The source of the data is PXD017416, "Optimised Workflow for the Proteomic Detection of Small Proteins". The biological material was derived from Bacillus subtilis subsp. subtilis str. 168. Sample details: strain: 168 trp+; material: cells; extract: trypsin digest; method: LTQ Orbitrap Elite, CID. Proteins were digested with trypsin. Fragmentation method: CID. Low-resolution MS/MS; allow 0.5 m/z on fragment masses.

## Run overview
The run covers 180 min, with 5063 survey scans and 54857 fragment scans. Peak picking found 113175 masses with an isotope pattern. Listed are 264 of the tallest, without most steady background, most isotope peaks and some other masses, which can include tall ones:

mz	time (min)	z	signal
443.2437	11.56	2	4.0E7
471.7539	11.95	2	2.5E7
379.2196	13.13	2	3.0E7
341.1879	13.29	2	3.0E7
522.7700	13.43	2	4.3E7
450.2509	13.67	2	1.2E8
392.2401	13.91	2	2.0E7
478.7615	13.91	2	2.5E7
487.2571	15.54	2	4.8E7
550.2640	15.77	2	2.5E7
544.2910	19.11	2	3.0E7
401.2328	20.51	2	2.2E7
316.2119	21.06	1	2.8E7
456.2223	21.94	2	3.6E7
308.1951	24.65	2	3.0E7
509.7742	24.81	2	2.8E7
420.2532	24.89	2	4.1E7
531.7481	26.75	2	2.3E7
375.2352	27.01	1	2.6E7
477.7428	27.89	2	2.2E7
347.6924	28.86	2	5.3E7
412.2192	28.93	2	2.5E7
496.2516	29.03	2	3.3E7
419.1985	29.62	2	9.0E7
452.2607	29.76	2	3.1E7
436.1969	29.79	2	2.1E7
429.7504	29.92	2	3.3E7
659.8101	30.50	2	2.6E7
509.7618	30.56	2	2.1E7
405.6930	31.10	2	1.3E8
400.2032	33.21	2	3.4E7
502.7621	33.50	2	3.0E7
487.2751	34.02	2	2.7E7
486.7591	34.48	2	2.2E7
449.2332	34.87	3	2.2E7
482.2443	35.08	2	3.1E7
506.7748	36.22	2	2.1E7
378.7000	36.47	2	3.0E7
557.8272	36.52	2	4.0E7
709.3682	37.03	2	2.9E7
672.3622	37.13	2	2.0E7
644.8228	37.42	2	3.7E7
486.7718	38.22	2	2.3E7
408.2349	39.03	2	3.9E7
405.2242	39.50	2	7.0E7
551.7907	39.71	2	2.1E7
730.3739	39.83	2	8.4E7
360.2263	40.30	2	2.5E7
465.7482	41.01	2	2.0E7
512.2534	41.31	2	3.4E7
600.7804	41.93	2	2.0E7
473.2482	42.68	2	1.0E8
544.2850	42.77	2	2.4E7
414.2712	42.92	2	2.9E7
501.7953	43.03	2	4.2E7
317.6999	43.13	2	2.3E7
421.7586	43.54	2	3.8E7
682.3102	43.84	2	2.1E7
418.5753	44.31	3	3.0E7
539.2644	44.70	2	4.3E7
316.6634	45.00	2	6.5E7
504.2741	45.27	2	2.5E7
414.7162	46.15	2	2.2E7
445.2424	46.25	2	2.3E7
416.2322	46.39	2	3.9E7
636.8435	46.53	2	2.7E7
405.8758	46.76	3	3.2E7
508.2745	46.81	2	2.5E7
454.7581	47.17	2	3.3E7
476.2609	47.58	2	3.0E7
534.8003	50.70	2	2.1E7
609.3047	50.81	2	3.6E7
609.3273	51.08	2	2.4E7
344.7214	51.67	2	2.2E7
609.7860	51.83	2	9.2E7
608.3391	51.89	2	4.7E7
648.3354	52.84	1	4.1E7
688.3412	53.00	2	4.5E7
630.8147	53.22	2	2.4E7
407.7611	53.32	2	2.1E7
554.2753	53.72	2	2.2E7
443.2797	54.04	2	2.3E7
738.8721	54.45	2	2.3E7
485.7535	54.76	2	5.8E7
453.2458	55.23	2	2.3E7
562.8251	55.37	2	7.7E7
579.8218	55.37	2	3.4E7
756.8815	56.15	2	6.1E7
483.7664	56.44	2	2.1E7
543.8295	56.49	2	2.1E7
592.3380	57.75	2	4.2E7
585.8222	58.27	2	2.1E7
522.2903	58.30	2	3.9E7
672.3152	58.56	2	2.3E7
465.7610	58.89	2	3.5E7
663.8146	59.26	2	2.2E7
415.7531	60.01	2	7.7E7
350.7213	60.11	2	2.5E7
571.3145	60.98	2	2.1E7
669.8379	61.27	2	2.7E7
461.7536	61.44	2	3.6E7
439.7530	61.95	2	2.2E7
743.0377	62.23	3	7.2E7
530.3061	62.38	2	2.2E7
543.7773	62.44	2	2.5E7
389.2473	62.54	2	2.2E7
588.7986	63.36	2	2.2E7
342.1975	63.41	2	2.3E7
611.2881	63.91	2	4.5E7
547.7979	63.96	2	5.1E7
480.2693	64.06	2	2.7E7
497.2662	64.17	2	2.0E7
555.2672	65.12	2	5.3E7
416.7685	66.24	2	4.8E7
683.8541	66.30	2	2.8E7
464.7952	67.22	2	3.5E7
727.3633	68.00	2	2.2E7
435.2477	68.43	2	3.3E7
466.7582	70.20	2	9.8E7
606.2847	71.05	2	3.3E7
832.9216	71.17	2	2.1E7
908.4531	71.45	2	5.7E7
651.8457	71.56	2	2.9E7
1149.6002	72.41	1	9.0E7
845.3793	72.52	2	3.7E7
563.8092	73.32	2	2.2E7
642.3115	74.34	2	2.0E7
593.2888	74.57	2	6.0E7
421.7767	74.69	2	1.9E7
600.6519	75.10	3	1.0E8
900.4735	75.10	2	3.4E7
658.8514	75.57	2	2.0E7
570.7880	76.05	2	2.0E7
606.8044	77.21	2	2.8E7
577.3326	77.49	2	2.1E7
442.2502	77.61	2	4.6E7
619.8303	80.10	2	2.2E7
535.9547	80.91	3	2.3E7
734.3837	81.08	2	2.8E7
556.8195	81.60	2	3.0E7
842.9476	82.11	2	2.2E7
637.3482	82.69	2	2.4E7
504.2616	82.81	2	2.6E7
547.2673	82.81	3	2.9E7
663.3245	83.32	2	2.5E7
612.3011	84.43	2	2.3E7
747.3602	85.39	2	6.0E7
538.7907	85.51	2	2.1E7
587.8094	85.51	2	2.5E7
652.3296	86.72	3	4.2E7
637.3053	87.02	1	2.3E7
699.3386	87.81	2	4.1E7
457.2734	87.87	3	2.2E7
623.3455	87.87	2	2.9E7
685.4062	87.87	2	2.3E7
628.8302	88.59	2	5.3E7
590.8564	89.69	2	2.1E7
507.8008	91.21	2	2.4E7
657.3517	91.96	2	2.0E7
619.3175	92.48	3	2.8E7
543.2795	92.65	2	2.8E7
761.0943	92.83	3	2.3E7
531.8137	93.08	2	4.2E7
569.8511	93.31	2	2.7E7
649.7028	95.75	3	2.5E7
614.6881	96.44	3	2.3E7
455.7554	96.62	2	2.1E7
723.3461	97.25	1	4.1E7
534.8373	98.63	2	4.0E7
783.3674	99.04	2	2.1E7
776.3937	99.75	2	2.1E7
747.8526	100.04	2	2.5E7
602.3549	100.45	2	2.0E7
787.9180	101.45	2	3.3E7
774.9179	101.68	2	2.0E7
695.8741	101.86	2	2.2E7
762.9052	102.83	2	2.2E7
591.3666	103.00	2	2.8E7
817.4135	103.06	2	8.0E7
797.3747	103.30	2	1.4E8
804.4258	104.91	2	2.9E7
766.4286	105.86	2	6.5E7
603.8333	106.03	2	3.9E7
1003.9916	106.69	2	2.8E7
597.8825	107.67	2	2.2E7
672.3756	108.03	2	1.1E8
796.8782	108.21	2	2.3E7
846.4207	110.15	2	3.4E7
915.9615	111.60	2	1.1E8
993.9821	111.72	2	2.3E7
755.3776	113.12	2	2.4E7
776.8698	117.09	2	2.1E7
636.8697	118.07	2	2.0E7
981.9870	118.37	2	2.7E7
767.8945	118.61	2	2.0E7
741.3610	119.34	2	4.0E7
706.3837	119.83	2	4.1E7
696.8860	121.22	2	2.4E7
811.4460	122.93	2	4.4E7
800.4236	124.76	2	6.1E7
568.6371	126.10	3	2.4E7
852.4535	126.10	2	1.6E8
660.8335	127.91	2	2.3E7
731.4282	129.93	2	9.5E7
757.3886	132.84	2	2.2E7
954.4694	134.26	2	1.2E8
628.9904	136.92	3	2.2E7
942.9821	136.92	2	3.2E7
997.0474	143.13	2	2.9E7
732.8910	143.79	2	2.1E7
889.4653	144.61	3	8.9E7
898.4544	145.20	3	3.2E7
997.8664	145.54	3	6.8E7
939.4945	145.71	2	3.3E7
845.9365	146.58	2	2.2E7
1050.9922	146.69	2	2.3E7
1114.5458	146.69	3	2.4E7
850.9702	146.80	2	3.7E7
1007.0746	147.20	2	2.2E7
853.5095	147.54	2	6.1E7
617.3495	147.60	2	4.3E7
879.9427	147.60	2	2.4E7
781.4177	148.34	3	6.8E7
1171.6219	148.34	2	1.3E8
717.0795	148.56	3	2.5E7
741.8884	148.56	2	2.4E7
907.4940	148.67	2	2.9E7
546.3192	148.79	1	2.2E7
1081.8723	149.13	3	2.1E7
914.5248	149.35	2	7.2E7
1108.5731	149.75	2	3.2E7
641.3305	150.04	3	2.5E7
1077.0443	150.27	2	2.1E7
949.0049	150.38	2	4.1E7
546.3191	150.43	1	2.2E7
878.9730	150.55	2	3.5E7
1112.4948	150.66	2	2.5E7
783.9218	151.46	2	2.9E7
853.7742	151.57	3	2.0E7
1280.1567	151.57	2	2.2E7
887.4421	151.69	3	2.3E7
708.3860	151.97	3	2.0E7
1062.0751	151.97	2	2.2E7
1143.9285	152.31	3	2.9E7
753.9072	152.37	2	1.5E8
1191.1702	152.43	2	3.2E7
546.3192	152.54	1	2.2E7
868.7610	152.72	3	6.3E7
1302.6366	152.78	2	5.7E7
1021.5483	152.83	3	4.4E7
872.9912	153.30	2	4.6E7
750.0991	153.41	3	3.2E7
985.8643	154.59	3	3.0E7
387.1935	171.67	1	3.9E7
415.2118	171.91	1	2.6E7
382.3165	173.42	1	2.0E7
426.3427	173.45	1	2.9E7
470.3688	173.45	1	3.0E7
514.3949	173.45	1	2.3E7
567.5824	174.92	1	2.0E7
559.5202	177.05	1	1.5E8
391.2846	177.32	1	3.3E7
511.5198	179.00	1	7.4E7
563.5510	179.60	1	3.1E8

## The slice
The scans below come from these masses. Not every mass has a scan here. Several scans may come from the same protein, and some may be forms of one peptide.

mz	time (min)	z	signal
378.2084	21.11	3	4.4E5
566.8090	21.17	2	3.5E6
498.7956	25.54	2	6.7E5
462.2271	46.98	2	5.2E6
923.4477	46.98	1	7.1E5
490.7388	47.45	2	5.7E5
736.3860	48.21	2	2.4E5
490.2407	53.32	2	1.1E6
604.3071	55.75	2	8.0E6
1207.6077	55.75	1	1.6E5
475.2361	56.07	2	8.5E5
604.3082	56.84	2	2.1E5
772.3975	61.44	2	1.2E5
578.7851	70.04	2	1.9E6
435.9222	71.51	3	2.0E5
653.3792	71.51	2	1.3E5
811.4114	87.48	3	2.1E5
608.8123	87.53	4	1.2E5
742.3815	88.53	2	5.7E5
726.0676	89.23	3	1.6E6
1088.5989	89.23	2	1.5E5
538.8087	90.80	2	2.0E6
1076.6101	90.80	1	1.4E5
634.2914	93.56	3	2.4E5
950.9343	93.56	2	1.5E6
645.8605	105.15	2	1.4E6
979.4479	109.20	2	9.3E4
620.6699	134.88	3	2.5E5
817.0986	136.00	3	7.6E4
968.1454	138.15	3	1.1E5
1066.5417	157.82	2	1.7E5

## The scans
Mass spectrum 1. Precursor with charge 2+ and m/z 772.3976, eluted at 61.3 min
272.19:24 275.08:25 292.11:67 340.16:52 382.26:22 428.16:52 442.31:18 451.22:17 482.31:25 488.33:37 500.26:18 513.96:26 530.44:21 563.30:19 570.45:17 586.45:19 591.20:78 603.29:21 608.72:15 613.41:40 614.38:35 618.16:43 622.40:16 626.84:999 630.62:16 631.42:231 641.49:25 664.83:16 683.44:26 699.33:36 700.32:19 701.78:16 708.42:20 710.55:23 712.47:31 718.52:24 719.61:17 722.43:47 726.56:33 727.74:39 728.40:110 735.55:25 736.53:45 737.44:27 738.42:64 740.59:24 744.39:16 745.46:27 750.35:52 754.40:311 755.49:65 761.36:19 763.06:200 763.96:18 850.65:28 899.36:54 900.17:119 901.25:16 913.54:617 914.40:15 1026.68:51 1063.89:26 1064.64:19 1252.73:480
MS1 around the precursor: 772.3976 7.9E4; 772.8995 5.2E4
Peptide: YQPEIPANTGNIAR (near certain)
Source protein: Putative tRNA (cytidine(34)-2'-O)-methyltransferase (cspR, O31590)
Peak annotations: 275.08 -> b2-NH3, 292.11 -> b2, 500.26 -> b4-H2O, 513.96 -> y10^2, 530.44 -> y5, 603.29 -> a5, 626.84 -> y12^2, 631.42 -> y6 or b5, 710.55 -> b6-H2O, 728.40 -> b6, 745.46 -> y7, 763.06 -> prec-H2O^2, 913.54 -> y9, 914.40 -> y9 13C, 1026.68 -> y10, 1252.73 -> y12

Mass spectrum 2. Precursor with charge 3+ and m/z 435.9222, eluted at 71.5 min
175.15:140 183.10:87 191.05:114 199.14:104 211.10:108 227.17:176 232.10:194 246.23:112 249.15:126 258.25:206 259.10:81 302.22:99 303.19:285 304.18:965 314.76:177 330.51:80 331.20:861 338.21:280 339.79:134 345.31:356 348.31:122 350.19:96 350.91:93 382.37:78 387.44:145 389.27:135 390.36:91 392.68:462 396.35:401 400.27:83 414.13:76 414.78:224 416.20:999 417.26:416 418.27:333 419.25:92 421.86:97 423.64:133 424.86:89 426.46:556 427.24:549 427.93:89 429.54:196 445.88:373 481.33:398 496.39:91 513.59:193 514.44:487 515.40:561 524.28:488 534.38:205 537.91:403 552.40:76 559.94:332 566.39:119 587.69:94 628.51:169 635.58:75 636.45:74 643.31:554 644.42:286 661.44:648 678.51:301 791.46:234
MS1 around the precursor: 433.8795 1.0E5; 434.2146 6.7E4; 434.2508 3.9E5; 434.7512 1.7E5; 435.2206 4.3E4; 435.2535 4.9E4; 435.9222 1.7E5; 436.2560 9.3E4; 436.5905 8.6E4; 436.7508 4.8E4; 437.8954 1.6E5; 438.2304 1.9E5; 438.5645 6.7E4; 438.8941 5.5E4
Peptide: TKADYVLVAIGR (near certain)
Source protein: Dihydrolipoyl dehydrogenase (acoL, O34324)
Peak annotations: 175.15 -> y1, 232.10 -> y2, 258.25 -> y5^2, 314.76 -> y6^2, 339.79 -> b6^2, 345.31 -> y3, 387.44 -> b7-H2O^2, 396.35 -> b7^2, 416.20 -> b4 or y4, 445.88 -> y8^2 or b8^2, 481.33 -> b9^2, 515.40 -> y5, 537.91 -> b10^2, 566.39 -> b11^2, 628.51 -> y6, 678.51 -> b6, 791.46 -> b7

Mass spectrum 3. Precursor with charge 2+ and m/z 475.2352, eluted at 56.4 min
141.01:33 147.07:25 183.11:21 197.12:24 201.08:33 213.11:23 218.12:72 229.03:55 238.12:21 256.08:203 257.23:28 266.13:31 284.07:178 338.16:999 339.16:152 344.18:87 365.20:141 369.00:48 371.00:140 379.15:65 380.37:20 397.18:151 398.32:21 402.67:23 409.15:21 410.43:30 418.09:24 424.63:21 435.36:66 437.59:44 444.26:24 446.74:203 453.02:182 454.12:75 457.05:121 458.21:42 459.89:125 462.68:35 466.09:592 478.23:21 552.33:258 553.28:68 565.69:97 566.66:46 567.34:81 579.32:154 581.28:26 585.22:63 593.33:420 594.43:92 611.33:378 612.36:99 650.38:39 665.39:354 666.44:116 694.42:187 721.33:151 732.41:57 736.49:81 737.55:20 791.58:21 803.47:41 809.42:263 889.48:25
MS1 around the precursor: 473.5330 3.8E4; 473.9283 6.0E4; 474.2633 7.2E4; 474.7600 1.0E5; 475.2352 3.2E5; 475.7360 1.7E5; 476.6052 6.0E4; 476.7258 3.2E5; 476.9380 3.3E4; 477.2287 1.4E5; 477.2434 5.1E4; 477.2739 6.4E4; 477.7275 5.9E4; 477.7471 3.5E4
Peptide: (+26)-GGDDTLFAK (likely)
Source protein: Large ribosomal subunit protein bL27 (rpmA, P05657), if the peptide is right
Peak annotations: 141.01 -> b2, 147.07 -> y1, 201.08 -> y2-NH3, 218.12 -> y2, 238.12 -> b3-H2O, 256.08 -> b3, 365.20 -> y3, 371.00 -> b4, 466.09 -> prec-H2O^2, 478.23 -> y4, 579.32 -> y5, 585.22 -> b6, 694.42 -> y6, 732.41 -> b7, 803.47 -> b8, 809.42 -> y7

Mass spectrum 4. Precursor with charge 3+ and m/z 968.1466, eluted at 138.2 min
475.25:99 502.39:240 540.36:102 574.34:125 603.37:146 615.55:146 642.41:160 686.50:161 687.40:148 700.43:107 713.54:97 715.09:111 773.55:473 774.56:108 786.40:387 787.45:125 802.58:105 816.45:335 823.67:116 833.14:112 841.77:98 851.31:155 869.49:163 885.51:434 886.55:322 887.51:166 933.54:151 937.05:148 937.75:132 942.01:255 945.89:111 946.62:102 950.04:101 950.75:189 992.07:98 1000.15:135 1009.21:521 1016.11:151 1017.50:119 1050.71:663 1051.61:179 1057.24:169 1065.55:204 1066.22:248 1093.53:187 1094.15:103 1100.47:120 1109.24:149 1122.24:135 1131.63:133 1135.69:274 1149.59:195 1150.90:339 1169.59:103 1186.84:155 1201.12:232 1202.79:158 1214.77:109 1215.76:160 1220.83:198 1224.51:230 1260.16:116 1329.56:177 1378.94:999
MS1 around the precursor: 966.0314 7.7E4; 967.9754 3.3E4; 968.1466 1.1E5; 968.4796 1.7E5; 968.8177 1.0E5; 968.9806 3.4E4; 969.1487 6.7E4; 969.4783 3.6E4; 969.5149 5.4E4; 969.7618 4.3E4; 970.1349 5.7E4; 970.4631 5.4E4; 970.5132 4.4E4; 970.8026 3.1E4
Peptide: SALLAFNPDQEAEANEANMLSAIQQVK (near certain)
Source protein: Protein YloV (yloV, O34751)
Peak annotations: 502.39 -> y4, 603.37 -> b6, 615.55 -> y5, 686.50 -> y6, 700.43 -> b7-NH3, 773.55 -> y7, 774.56 -> y7 13C, 786.40 -> b15^2, 823.67 -> y15^2, 1000.15 -> b19-H2O^2, 1009.21 -> b19^2, 1017.50 -> y9, 1065.55 -> b20^2, 1093.53 -> y20^2, 1109.24 -> b21^2, 1131.63 -> y10, 1135.69 -> b22-H2O^2, 1150.90 -> y21^2, 1169.59 -> b11-NH3, 1201.12 -> b23^2, 1202.79 -> y11, 1224.51 -> y22^2, 1378.94 -> b26^2

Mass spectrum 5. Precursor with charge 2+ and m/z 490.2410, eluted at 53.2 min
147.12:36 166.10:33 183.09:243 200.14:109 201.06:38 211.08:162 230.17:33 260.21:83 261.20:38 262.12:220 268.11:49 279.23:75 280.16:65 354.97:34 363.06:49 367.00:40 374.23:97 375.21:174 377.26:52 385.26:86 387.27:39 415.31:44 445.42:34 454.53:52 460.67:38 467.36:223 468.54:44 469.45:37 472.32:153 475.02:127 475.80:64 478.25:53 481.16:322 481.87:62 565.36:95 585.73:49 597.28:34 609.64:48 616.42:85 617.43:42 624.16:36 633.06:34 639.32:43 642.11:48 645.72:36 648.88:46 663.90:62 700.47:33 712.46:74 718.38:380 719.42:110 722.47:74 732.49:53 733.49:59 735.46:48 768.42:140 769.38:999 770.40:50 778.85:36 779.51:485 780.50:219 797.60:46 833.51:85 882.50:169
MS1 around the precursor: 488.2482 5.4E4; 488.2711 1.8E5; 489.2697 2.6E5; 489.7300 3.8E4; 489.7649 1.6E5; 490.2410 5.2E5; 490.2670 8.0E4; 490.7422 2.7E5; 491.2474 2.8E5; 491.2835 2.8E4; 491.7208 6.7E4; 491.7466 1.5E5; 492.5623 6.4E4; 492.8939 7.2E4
Peptide: PLGFSTDDK (near certain)
Source protein: Putative tRNA (cytidine(34)-2'-O)-methyltransferase (cspR, O31590)
Peak annotations: 147.12 -> y1, 183.09 -> a2, 211.08 -> b2, 262.12 -> y2, 268.11 -> b3, 377.26 -> y3, 385.26 -> y7^2, 415.31 -> b4, 478.25 -> y4, 481.16 -> prec-H2O^2, 565.36 -> y5, 700.47 -> b7-H2O, 712.46 -> y6, 718.38 -> b7, 719.42 -> b7 13C, 769.38 -> y7, 770.40 -> y7 13C, 833.51 -> b8, 882.50 -> y8

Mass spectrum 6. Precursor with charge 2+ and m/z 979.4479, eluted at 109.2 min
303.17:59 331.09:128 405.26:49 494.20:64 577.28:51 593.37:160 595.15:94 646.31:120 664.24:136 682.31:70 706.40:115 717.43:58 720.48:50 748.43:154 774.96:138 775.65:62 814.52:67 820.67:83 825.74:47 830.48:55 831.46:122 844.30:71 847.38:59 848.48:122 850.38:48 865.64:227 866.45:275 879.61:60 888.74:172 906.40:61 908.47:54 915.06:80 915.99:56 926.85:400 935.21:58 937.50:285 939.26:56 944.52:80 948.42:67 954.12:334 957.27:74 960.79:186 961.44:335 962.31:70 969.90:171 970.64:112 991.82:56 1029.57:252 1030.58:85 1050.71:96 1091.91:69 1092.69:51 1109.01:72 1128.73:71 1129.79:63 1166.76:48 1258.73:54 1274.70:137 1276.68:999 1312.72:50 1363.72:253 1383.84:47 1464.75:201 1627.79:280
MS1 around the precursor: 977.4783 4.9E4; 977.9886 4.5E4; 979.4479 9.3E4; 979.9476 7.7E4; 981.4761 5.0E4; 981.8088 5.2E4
Peptide: (cam)-C(cam)IYTSPEIAC(cam)IGMTER (likely)
Source protein: Dihydrolipoyl dehydrogenase (acoL, O34324), if the peptide is right
Peak annotations: 303.17 -> a2, 331.09 -> b2, 405.26 -> y3, 494.20 -> b3, 577.28 -> b4-H2O, 593.37 -> y5, 595.15 -> b4, 664.24 -> b5-H2O, 682.31 -> b5, 706.40 -> y6, 814.52 -> y14^2, 848.48 -> y7-H2O, 866.45 -> y7, 908.47 -> b7, 937.50 -> y8, 970.64 -> prec-H2O^2, 1050.71 -> y9, 1258.73 -> y11-H2O, 1276.68 -> y11, 1363.72 -> y12, 1464.75 -> y13, 1627.79 -> y14

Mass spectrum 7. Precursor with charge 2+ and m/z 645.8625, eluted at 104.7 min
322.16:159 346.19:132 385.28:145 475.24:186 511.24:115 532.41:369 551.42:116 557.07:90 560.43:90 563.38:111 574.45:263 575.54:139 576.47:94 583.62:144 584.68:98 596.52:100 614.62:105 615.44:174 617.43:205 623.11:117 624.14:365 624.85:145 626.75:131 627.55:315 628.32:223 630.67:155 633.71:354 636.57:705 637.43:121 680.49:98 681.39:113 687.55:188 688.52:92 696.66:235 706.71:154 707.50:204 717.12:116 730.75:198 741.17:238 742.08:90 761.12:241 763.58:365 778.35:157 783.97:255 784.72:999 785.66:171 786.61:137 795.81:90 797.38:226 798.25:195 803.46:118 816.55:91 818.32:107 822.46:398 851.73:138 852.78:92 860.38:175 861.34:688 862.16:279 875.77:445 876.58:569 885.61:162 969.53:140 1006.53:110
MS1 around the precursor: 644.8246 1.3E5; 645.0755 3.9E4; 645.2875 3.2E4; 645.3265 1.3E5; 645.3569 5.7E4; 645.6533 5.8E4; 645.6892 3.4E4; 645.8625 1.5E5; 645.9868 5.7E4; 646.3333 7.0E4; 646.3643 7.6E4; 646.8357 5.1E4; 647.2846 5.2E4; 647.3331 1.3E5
Peptide: GNSGVILSQLFR (toss-up)
Source protein: Protein YloV (yloV, O34751), if the peptide is right
Peak annotations: 322.16 -> y2, 511.24 -> b6-NH3, 560.43 -> y10^2, 563.38 -> y4, 636.57 -> prec-H2O^2, 763.58 -> y6, 876.58 -> y7, 969.53 -> b10

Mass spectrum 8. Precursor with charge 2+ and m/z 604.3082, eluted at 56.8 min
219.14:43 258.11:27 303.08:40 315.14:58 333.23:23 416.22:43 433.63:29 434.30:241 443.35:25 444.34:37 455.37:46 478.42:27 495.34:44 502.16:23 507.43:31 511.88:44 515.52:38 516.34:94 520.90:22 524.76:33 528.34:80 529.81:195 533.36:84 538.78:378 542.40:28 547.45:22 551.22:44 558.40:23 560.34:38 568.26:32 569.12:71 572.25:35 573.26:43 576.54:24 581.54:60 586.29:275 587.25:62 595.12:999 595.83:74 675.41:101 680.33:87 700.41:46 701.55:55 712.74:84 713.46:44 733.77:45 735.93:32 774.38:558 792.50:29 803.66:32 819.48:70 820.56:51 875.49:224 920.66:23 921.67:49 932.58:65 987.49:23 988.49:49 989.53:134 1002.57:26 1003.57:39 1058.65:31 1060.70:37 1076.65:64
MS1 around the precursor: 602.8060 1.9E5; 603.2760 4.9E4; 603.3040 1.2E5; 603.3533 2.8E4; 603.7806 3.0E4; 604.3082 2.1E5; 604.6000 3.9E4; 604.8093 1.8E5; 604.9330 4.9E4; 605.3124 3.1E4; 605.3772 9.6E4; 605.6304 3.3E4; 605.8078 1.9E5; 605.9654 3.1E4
Peptide: RADGQFVTGGSI (near certain)
Source protein: Large ribosomal subunit protein bL27 (rpmA, P05657)
Peak annotations: 219.14 -> y2, 333.23 -> y4, 434.30 -> y5, 528.34 -> b5, 529.81 -> b11-H2O^2, 533.36 -> y6, 538.78 -> b11^2, 595.12 -> prec-H2O^2, 675.41 -> b6, 680.33 -> y7, 774.38 -> b7, 875.49 -> b8, 932.58 -> b9, 989.53 -> b10, 1058.65 -> b11-H2O, 1076.65 -> b11

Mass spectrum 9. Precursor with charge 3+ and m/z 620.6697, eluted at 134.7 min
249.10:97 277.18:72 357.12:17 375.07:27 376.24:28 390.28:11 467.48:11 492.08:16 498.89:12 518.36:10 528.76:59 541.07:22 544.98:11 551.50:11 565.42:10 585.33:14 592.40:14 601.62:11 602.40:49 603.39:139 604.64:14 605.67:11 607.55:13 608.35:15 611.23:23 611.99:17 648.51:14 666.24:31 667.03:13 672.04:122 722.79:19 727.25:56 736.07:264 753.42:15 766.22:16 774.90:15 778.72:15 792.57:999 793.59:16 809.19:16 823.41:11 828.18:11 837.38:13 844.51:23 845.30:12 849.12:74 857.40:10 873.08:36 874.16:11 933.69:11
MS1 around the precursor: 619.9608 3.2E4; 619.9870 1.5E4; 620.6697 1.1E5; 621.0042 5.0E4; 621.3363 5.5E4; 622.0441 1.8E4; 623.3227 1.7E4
Peptide: YLIQDFFGEVYKPLK (near certain)
Source protein: Peptide transporter CstA (cstA, P94532)
Peak annotations: 249.10 -> a2, 277.18 -> b2, 528.76 -> y13^3, 541.07 -> y9^2, 672.04 -> y11^2, 736.07 -> y12^2, 792.57 -> y13^2

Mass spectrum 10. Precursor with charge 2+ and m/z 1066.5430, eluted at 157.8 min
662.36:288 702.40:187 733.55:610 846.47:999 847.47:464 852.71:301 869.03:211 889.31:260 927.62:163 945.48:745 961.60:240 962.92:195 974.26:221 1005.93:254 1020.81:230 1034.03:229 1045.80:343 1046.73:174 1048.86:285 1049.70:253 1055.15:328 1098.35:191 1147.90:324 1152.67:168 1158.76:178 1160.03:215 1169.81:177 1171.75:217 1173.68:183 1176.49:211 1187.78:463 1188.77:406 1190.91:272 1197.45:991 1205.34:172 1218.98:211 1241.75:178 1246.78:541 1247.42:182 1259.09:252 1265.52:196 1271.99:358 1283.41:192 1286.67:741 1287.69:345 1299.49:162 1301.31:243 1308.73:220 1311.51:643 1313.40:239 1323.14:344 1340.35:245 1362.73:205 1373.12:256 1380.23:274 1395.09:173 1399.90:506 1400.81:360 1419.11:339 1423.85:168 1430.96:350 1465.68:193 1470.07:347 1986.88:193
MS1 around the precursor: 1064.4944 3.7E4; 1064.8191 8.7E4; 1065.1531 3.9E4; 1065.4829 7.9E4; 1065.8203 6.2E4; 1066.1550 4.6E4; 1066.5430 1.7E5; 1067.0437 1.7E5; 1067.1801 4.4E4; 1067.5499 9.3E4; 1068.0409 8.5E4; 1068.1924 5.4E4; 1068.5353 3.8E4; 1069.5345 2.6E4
Peptide: (pyro)-QDLSQFGDSLLVIADESLAK (very likely)
Source protein: Protein YloV (yloV, O34751)
Peak annotations: 662.36 -> y6, 702.40 -> b6, 733.55 -> y7, 846.47 -> y8, 847.47 -> y8 13C, 927.62 -> y9-H2O, 945.48 -> y9, 961.60 -> b9, 1171.75 -> y11, 1187.78 -> b11, 1188.77 -> b11 13C, 1241.75 -> y12-NH3, 1286.67 -> b12, 1287.69 -> b12 13C, 1399.90 -> b13, 1400.81 -> b13 13C, 1430.96 -> y14

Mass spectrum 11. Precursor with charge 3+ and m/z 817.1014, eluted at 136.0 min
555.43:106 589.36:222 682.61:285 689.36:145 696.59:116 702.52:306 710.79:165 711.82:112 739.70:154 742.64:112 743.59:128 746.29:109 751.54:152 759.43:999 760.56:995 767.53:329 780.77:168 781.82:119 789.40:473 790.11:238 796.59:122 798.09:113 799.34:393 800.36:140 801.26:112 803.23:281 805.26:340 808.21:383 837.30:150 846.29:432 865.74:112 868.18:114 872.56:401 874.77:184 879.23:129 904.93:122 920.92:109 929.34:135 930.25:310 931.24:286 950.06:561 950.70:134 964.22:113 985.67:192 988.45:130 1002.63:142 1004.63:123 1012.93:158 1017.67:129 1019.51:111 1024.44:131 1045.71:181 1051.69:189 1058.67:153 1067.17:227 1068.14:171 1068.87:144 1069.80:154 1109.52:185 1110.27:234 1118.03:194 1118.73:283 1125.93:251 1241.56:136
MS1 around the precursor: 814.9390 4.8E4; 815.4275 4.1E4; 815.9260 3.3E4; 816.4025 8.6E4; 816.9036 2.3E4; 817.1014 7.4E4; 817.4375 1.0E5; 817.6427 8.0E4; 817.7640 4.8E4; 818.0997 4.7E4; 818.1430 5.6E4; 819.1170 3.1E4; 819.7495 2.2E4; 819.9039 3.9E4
Peptide: TLGMNVVHLPELSGEIGLDLEGR (very likely)
Source protein: Peptide transporter CstA (cstA, P94532)
Peak annotations: 589.36 -> y5, 696.59 -> b13^2, 702.52 -> y6, 759.43 -> y7, 789.40 -> b15^2, 799.34 -> y15^2, 846.29 -> b16^2, 868.18 -> y16^2, 872.56 -> y8, 874.77 -> b17^2, 1024.44 -> y19^2, 1058.67 -> y10, 1118.03 -> y21^2

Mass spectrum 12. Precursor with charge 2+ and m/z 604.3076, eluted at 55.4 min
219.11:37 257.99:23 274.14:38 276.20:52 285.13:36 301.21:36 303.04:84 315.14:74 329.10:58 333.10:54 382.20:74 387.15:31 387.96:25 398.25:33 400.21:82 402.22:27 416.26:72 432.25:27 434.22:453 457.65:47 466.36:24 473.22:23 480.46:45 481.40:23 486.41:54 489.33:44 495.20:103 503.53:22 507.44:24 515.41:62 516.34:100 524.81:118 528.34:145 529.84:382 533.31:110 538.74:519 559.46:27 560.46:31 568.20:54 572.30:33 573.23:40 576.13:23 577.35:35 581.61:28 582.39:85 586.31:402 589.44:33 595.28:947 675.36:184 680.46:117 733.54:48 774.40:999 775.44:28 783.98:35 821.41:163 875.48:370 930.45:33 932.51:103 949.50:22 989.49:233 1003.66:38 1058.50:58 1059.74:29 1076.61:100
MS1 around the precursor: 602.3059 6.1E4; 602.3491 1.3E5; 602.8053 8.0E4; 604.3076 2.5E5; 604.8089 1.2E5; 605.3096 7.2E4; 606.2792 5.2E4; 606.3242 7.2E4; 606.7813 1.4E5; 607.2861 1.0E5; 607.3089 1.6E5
The same precursor as scan 8. The peaks in common include scan 8's b10, b11, b11^2, y2, y4, y5, y6 and y7.
Peptide: RADGQFVTGGSI (near certain)
Source protein: Large ribosomal subunit protein bL27 (rpmA, P05657)
Peak annotations: 219.11 -> y2, 276.20 -> y3, 333.10 -> y4, 382.20 -> b4-H2O, 400.21 -> b4, 416.26 -> y5-H2O, 434.22 -> y5, 495.20 -> b10^2, 515.41 -> y6-H2O, 528.34 -> b5, 533.31 -> y6, 538.74 -> b11^2, 595.28 -> prec-H2O^2, 675.36 -> b6, 680.46 -> y7, 774.40 -> b7, 775.44 -> b7 13C, 875.48 -> b8, 932.51 -> b9, 989.49 -> b10, 1058.50 -> b11-H2O, 1076.61 -> b11

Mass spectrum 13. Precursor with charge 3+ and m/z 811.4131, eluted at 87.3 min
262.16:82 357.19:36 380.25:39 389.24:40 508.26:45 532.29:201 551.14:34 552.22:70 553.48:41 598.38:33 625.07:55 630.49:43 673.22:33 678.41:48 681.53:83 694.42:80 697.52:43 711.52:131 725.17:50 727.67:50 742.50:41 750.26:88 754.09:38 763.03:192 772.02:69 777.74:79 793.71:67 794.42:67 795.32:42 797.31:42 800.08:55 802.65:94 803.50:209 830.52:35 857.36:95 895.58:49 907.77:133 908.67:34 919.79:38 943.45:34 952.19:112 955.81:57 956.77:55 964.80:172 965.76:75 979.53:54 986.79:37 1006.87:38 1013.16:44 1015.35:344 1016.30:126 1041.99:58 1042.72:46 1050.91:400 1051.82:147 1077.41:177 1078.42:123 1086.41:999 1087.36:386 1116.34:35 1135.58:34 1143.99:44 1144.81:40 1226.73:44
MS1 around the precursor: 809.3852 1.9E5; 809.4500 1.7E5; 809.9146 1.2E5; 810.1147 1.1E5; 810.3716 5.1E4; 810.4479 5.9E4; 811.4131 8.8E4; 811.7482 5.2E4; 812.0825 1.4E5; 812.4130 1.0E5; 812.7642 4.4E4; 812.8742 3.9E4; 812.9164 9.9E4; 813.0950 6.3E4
Peptide: TC(cam)AATNTTLHLIRPLGFSTDDK (near certain)
Source protein: Putative tRNA (cytidine(34)-2'-O)-methyltransferase (cspR, O31590)
Peak annotations: 262.16 -> y2 or b2, 625.07 -> y11^2, 681.53 -> y12^2, 694.42 -> y6-H2O, 727.67 -> b13^2, 750.26 -> y13^2, 763.03 -> b21^3, 803.50 -> b8-H2O, 857.36 -> y15^2, 907.77 -> y16^2, 964.80 -> y17^2, 979.53 -> y9, 1015.35 -> y18^2, 1050.91 -> y19^2, 1086.41 -> y20^2 or b20^2, 1135.58 -> y10

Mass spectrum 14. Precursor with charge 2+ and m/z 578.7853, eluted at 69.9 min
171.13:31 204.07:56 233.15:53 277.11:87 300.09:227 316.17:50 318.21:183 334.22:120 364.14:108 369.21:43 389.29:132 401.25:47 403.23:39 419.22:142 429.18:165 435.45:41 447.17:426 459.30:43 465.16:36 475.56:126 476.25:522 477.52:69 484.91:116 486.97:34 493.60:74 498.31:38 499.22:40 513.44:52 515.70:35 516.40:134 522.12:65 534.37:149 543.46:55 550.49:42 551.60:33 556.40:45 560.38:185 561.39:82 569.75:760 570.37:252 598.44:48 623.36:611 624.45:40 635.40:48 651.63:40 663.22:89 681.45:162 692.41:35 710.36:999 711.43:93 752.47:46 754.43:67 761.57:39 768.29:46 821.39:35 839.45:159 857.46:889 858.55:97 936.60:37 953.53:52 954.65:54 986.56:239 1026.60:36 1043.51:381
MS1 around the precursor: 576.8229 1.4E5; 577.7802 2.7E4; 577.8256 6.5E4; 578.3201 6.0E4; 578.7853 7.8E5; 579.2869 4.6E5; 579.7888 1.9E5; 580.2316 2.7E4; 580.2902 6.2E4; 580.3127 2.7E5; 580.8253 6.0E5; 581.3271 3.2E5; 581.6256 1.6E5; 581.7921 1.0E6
Peptide: IGEFSFSANGK (near certain)
Source protein: Dihydrolipoyl dehydrogenase (acoL, O34324)
Peak annotations: 171.13 -> b2, 204.07 -> y2, 300.09 -> b3, 318.21 -> y3, 389.29 -> y4, 419.22 -> a4, 429.18 -> b4-H2O or y8^2, 447.17 -> b4, 459.30 -> y5-NH3, 476.25 -> y5, 484.91 -> y9-H2O^2, 534.37 -> b5, 569.75 -> prec-H2O^2, 623.36 -> y6, 624.45 -> y6 13C, 681.45 -> b6, 692.41 -> y7-H2O, 710.36 -> y7, 711.43 -> y7 13C, 768.29 -> b7, 821.39 -> b8-H2O, 839.45 -> b8, 857.46 -> y8, 858.55 -> y8 13C, 953.53 -> b9, 986.56 -> y9, 1043.51 -> y10

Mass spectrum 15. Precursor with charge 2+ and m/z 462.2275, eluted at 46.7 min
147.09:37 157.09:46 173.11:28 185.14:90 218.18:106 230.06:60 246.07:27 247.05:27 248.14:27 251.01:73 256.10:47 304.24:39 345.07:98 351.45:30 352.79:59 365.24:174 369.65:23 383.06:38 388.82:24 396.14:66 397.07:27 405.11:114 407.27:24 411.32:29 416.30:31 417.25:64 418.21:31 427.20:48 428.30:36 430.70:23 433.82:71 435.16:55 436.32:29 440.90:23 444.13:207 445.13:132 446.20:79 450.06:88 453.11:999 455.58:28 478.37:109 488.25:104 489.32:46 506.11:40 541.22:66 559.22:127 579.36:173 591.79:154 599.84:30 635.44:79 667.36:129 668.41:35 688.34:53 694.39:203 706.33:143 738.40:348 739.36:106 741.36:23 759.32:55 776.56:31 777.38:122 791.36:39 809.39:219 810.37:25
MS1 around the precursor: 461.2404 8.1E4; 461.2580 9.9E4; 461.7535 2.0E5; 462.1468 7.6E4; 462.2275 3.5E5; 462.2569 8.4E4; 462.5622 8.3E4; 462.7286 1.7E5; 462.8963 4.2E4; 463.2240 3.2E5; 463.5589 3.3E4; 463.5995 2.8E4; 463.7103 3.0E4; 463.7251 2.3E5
Peptide: GGDDTLFAK (near certain)
Source protein: Large ribosomal subunit protein bL27 (rpmA, P05657)
Peak annotations: 147.09 -> y1, 218.18 -> y2, 230.06 -> b3, 345.07 -> b4, 365.24 -> y3, 446.20 -> b5, 453.11 -> prec-H2O^2, 478.37 -> y4, 541.22 -> b6-H2O, 559.22 -> b6, 579.36 -> y5, 688.34 -> b7-H2O, 694.39 -> y6, 706.33 -> b7, 759.32 -> b8-H2O, 777.38 -> b8, 791.36 -> y7-H2O, 809.39 -> y7, 810.37 -> y7 13C

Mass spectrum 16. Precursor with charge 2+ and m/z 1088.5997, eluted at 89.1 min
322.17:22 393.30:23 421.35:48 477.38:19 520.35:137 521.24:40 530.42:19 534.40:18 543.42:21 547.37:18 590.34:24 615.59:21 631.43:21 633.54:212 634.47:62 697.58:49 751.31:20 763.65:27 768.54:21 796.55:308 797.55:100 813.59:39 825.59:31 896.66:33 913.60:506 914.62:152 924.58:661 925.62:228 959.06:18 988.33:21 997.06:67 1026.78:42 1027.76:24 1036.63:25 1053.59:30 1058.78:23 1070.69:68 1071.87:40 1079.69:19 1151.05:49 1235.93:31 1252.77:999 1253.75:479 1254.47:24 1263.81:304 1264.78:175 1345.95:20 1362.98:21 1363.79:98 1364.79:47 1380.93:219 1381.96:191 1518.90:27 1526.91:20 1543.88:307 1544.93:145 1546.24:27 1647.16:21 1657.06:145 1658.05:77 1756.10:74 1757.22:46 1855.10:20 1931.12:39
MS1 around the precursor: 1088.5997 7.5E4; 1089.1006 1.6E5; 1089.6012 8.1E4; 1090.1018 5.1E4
Compared with scan 1, this peptide measures about 632.40 Da heavier. Shared peaks include scan 1's y5, y9, y10 and y12. Shifted by that mass: that scan's b2 to 924.58 (b8 here).
Peptide: ALHVVLYQPEIPANTGNIAR (near certain)
Source protein: Putative tRNA (cytidine(34)-2'-O)-methyltransferase (cspR, O31590)
Peak annotations: 322.17 -> b3, 393.30 -> a4, 421.35 -> b4, 520.35 -> b5, 521.24 -> b5 13C, 530.42 -> y5, 615.59 -> b6-H2O, 631.43 -> y6, 633.54 -> b6, 634.47 -> b6 13C, 763.65 -> y14-H2O^2, 768.54 -> a7, 796.55 -> b7, 797.55 -> b7 13C, 896.66 -> a8, 913.60 -> y9, 914.62 -> y9 13C, 924.58 -> b8, 925.62 -> b8 13C, 1026.78 -> y10, 1027.76 -> y10 13C, 1252.77 -> y12, 1253.75 -> y12 13C, 1263.81 -> b11, 1264.78 -> b11 13C, 1363.79 -> y13-NH3, 1364.79 -> y13-NH3 13C, 1380.93 -> y13, 1381.96 -> y13 13C, 1526.91 -> y14-NH3, 1543.88 -> y14, 1544.93 -> y14 13C, 1647.16 -> b15, 1657.06 -> y15, 1658.05 -> y15 13C, 1756.10 -> y16, 1757.22 -> y16 13C, 1855.10 -> y17, 1931.12 -> b18

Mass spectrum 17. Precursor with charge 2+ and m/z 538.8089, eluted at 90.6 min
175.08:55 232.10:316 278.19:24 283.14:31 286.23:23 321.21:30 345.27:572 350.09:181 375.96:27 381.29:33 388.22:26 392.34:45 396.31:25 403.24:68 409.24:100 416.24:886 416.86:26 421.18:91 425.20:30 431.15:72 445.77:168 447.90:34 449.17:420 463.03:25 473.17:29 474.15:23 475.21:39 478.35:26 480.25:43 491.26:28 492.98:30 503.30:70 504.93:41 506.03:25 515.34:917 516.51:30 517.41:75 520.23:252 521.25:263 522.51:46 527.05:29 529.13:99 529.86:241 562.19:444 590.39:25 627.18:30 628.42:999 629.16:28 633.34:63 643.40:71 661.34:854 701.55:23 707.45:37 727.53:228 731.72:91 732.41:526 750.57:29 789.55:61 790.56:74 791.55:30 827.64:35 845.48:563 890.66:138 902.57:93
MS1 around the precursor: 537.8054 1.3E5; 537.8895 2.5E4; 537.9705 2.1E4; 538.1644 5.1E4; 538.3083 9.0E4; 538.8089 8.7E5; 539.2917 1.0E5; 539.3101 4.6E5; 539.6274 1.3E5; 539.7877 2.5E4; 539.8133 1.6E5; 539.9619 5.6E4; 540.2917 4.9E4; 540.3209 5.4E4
Relative to scan 2, the neutral mass is about 229.14 Da lighter. Recurring here: that scan's y1, y2, y3, y5 and y6. Moved by the same mass: scan 2's b6 to 449.17 (b4 here), b7 to 562.19 (b5 here).
Peptide: ADYVLVAIGR (near certain)
Source protein: Dihydrolipoyl dehydrogenase (acoL, O34324)
Peak annotations: 175.08 -> y1, 232.10 -> y2, 345.27 -> y3, 350.09 -> b3, 416.24 -> y4, 421.18 -> a4, 431.15 -> b4-H2O, 445.77 -> y8^2, 449.17 -> b4, 503.30 -> y9^2, 515.34 -> y5, 516.51 -> y5 13C, 529.86 -> prec-H2O^2, 562.19 -> b5, 628.42 -> y6, 633.34 -> a6, 643.40 -> b6-H2O, 661.34 -> b6, 727.53 -> y7, 732.41 -> b7, 845.48 -> b8, 890.66 -> y8, 902.57 -> b9

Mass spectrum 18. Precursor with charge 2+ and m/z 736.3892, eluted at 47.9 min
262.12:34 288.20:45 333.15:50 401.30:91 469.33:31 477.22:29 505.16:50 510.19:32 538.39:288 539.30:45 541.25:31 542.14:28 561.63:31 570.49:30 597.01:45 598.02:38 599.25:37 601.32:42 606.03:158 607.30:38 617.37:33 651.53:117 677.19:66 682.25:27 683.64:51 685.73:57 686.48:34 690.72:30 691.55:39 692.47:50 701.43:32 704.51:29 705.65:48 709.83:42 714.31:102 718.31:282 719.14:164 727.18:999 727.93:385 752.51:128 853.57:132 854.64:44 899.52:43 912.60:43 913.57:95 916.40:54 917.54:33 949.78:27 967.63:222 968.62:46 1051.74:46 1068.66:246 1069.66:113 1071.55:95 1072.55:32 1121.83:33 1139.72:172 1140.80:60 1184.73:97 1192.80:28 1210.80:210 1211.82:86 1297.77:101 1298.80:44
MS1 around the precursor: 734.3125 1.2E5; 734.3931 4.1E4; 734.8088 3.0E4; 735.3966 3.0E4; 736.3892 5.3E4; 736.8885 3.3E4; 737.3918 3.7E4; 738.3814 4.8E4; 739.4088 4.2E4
Peptide: TC(cam)AATNTTLHLIR (near certain)
Source protein: Putative tRNA (cytidine(34)-2'-O)-methyltransferase (cspR, O31590)
Peak annotations: 262.12 -> b2, 288.20 -> y2, 333.15 -> b3, 401.30 -> y3, 477.22 -> a5, 505.16 -> b5, 538.39 -> y4, 539.30 -> y4 13C, 570.49 -> y10^2, 601.32 -> b6-H2O, 606.03 -> y11^2, 651.53 -> y5, 727.18 -> prec-H2O^2, 752.51 -> y6, 853.57 -> y7, 854.64 -> y7 13C, 916.40 -> b9-H2O, 967.63 -> y8, 968.62 -> y8 13C, 1068.66 -> y9, 1069.66 -> y9 13C, 1071.55 -> b10, 1072.55 -> b10 13C, 1139.72 -> y10, 1140.80 -> y10 13C, 1184.73 -> b11, 1192.80 -> y11-H2O, 1210.80 -> y11, 1211.82 -> y11 13C, 1297.77 -> b12, 1298.80 -> b12 13C

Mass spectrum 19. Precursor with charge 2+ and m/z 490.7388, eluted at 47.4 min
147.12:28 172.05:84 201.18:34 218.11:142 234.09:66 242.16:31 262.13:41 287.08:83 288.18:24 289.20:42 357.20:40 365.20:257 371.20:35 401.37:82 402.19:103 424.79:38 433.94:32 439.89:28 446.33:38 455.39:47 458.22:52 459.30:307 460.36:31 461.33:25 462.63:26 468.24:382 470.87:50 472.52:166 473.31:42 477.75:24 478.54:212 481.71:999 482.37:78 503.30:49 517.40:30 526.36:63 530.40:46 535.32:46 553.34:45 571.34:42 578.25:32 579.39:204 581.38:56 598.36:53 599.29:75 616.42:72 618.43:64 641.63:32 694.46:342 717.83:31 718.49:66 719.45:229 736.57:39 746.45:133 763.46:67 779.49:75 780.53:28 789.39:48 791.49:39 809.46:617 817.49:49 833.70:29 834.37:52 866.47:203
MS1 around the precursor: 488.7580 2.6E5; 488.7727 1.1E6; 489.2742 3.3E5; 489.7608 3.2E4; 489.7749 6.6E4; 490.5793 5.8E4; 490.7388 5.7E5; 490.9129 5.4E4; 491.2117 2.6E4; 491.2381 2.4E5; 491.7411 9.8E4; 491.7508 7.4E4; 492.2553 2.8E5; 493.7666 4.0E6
Relative to scan 15, this peptide measures about 57.02 Da heavier. The peaks in common include scan 15's y1, y2, y3, y4, y5, y6 and y7. Moved by the same mass: scan 15's b3 to 287.08, b4 to 402.19, b5 to 503.30, b6 to 616.42, b7 to 763.46.
Peptide: (cam)-GGDDTLFAK (likely)
Source protein: Large ribosomal subunit protein bL27 (rpmA, P05657), if the peptide is right
Peak annotations: 147.12 -> y1, 172.05 -> b2, 201.18 -> y2-NH3, 218.11 -> y2, 287.08 -> b3, 365.20 -> y3, 402.19 -> b4, 478.54 -> y4, 481.71 -> prec-H2O^2, 503.30 -> b5, 579.39 -> y5, 598.36 -> b6-H2O, 616.42 -> b6, 694.46 -> y6, 763.46 -> b7, 791.49 -> y7-H2O, 809.46 -> y7, 834.37 -> b8, 866.47 -> y8

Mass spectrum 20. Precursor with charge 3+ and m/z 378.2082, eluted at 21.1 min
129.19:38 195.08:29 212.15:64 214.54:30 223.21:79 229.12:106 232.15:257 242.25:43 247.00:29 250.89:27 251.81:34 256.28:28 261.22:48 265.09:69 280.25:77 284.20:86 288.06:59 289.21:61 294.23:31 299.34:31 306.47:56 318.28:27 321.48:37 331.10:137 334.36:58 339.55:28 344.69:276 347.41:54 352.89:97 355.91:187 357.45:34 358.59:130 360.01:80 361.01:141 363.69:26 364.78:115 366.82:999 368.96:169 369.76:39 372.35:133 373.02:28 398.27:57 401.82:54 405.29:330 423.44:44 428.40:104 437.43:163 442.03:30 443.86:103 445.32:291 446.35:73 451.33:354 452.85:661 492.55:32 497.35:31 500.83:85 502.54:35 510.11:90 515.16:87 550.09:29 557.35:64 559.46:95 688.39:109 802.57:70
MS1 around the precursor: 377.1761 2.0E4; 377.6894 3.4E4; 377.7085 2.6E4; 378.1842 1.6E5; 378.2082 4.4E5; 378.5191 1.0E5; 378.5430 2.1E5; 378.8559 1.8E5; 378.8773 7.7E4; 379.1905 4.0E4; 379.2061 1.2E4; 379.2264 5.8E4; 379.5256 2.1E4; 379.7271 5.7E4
Peptide: KIYPGENVGR (near certain)
Source protein: Large ribosomal subunit protein bL27 (rpmA, P05657)
Peak annotations: 223.21 -> y4^2, 232.15 -> y2, 242.25 -> b2, 280.25 -> b5^2, 331.10 -> y3, 344.69 -> b6^2, 355.91 -> y7-H2O^2, 364.78 -> y7^2, 372.35 -> prec-H2O^3, 401.82 -> b7^2, 405.29 -> b3, 437.43 -> y8-H2O^2, 445.32 -> y4, 451.33 -> b8^2, 559.46 -> b5, 688.39 -> b6, 802.57 -> b7

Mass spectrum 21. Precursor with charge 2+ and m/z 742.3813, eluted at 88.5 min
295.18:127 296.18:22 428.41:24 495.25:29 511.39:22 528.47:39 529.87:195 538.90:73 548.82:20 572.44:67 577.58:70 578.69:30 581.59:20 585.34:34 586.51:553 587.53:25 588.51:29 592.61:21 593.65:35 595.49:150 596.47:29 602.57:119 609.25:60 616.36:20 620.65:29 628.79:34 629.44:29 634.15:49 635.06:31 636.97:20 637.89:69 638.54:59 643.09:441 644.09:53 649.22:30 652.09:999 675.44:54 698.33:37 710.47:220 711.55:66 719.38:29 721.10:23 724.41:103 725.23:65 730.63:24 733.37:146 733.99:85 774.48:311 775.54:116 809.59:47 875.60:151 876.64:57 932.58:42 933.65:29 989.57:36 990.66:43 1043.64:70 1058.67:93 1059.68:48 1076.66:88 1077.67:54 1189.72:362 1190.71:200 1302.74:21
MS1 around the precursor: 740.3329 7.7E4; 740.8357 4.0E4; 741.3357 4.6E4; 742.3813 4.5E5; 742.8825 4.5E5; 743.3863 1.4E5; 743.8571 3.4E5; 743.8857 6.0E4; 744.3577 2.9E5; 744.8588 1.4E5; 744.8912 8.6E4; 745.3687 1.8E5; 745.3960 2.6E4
Compared with scan 8, this peptide measures about 276.15 Da heavier. Recurring here: scan 8's b5, b6, b7, b8, b9, b10 and b11. Shifted by that mass: that scan's y5 to 710.47 (y7 here), y6 to 809.59 (y8 here).
Peptide: RADGQFVTGGSILY (near certain)
Source protein: Large ribosomal subunit protein bL27 (rpmA, P05657)
Peak annotations: 295.18 -> y2, 511.39 -> b5-NH3, 528.47 -> b5, 529.87 -> b11-H2O^2, 586.51 -> b12-H2O^2, 595.49 -> b12^2, 643.09 -> b13-H2O^2, 652.09 -> b13^2, 675.44 -> b6, 710.47 -> y7, 711.55 -> y7 13C, 733.37 -> prec-H2O^2, 774.48 -> b7, 775.54 -> b7 13C, 809.59 -> y8, 875.60 -> b8, 876.64 -> b8 13C, 932.58 -> b9, 933.65 -> b9 13C, 989.57 -> b10, 1058.67 -> b11-H2O, 1076.66 -> b11, 1077.67 -> b11 13C, 1189.72 -> b12, 1190.71 -> b12 13C, 1302.74 -> b13

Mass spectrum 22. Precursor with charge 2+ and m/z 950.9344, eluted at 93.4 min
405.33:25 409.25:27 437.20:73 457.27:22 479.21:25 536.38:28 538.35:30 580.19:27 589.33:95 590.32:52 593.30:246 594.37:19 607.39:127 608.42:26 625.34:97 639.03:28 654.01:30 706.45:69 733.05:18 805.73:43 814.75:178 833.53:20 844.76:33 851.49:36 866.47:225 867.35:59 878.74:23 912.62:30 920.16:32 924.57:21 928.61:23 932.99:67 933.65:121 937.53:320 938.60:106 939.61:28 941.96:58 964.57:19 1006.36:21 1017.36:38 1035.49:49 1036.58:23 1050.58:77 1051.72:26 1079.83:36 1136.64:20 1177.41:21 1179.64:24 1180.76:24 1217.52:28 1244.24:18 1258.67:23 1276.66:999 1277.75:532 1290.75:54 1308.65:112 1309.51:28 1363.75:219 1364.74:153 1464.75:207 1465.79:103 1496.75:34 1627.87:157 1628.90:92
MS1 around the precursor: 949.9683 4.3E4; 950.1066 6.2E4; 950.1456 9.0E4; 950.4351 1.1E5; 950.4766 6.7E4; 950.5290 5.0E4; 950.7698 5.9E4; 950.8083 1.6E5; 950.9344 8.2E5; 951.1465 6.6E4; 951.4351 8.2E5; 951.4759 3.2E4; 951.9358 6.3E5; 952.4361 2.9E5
Peptide: C(cam)IYTSPEIAC(cam)IGMTER (near certain)
Source protein: Dihydrolipoyl dehydrogenase (acoL, O34324)
Peak annotations: 405.33 -> y3, 409.25 -> a3, 437.20 -> b3, 536.38 -> y4, 538.35 -> b4, 593.30 -> y5, 594.37 -> y5 13C, 607.39 -> b5-H2O, 608.42 -> b5-H2O 13C, 625.34 -> b5, 639.03 -> y11^2, 706.45 -> y6, 814.75 -> y14^2, 833.53 -> b7-H2O, 851.49 -> b7, 866.47 -> y7, 867.35 -> y7 13C, 937.53 -> y8, 938.60 -> y8 13C, 941.96 -> prec-H2O^2, 964.57 -> b8, 1035.49 -> b9, 1036.58 -> b9 13C, 1050.58 -> y9, 1051.72 -> y9 13C, 1179.64 -> y10, 1258.67 -> y11-H2O, 1276.66 -> y11, 1277.75 -> y11 13C, 1290.75 -> b11-H2O, 1308.65 -> b11, 1309.51 -> b11 13C, 1363.75 -> y12, 1364.74 -> y12 13C, 1464.75 -> y13, 1465.79 -> y13 13C, 1496.75 -> b13, 1627.87 -> y14, 1628.90 -> y14 13C

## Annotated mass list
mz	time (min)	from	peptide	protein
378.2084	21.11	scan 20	KIYPGENVGR	rpmA
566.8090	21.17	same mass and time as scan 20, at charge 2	KIYPGENVGR	rpmA
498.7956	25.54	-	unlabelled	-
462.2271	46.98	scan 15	GGDDTLFAK	rpmA
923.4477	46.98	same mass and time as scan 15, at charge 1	GGDDTLFAK	rpmA
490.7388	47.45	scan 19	(cam)-GGDDTLFAK (uncertain)	rpmA, if the peptide is right
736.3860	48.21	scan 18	TC(cam)AATNTTLHLIR	cspR
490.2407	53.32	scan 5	PLGFSTDDK	cspR
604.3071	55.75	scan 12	RADGQFVTGGSI	rpmA
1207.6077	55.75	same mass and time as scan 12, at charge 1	RADGQFVTGGSI	rpmA
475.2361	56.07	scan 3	(+26)-GGDDTLFAK (uncertain)	rpmA, if the peptide is right
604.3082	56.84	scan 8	RADGQFVTGGSI	rpmA
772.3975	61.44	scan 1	YQPEIPANTGNIAR	cspR
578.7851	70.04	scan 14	IGEFSFSANGK	acoL
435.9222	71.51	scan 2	TKADYVLVAIGR	acoL
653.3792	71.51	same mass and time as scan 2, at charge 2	TKADYVLVAIGR	acoL
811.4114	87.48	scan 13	TC(cam)AATNTTLHLIRPLGFSTDDK	cspR
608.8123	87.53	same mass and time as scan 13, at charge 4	TC(cam)AATNTTLHLIRPLGFSTDDK	cspR
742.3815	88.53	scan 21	RADGQFVTGGSILY	rpmA
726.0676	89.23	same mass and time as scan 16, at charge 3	ALHVVLYQPEIPANTGNIAR	cspR
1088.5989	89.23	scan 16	ALHVVLYQPEIPANTGNIAR	cspR
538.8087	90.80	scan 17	ADYVLVAIGR	acoL
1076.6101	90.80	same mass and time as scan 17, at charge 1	ADYVLVAIGR	acoL
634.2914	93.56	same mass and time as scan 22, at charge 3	C(cam)IYTSPEIAC(cam)IGMTER	acoL
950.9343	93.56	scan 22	C(cam)IYTSPEIAC(cam)IGMTER	acoL
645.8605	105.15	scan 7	GNSGVILSQLFR (uncertain)	yloV, if the peptide is right
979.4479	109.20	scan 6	(cam)-C(cam)IYTSPEIAC(cam)IGMTER (uncertain)	acoL, if the peptide is right
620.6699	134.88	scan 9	YLIQDFFGEVYKPLK	cstA
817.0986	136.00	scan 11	TLGMNVVHLPELSGEIGLDLEGR	cstA
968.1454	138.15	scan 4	SALLAFNPDQEAEANEANMLSAIQQVK	yloV
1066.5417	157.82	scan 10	(pyro)-QDLSQFGDSLLVIADESLAK	yloV

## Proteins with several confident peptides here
- Scans 1, 5, 13, 16 and 18: 5 peptides of Putative tRNA (cytidine(34)-2'-O)-methyltransferase (cspR, O31590). These scans cover residues 5-46 of its 160 residues.
- Scans 2, 14, 17 and 22: 4 peptides of Dihydrolipoyl dehydrogenase (acoL, O34324). These scans cover residues 255-266, 342-357 and 368-378 of its 458 residues. Scan 6 may belong here too.
- Scans 4 and 10: 2 peptides of Protein YloV (yloV, O34751). These scans cover residues 264-283 and 424-450 of its 553 residues. Scan 7 may belong here too.
- Scans 8, 12, 15, 20 and 21: 4 peptides of Large ribosomal subunit protein bL27 (rpmA, P05657). These scans cover residues 33-46 and 52-70 of its 94 residues. Scans 3 and 19 may belong here too.
- Scans 9 and 11: 2 peptides of Peptide transporter CstA (cstA, P94532). These scans cover residues 368-390 and 443-457 of its 598 residues.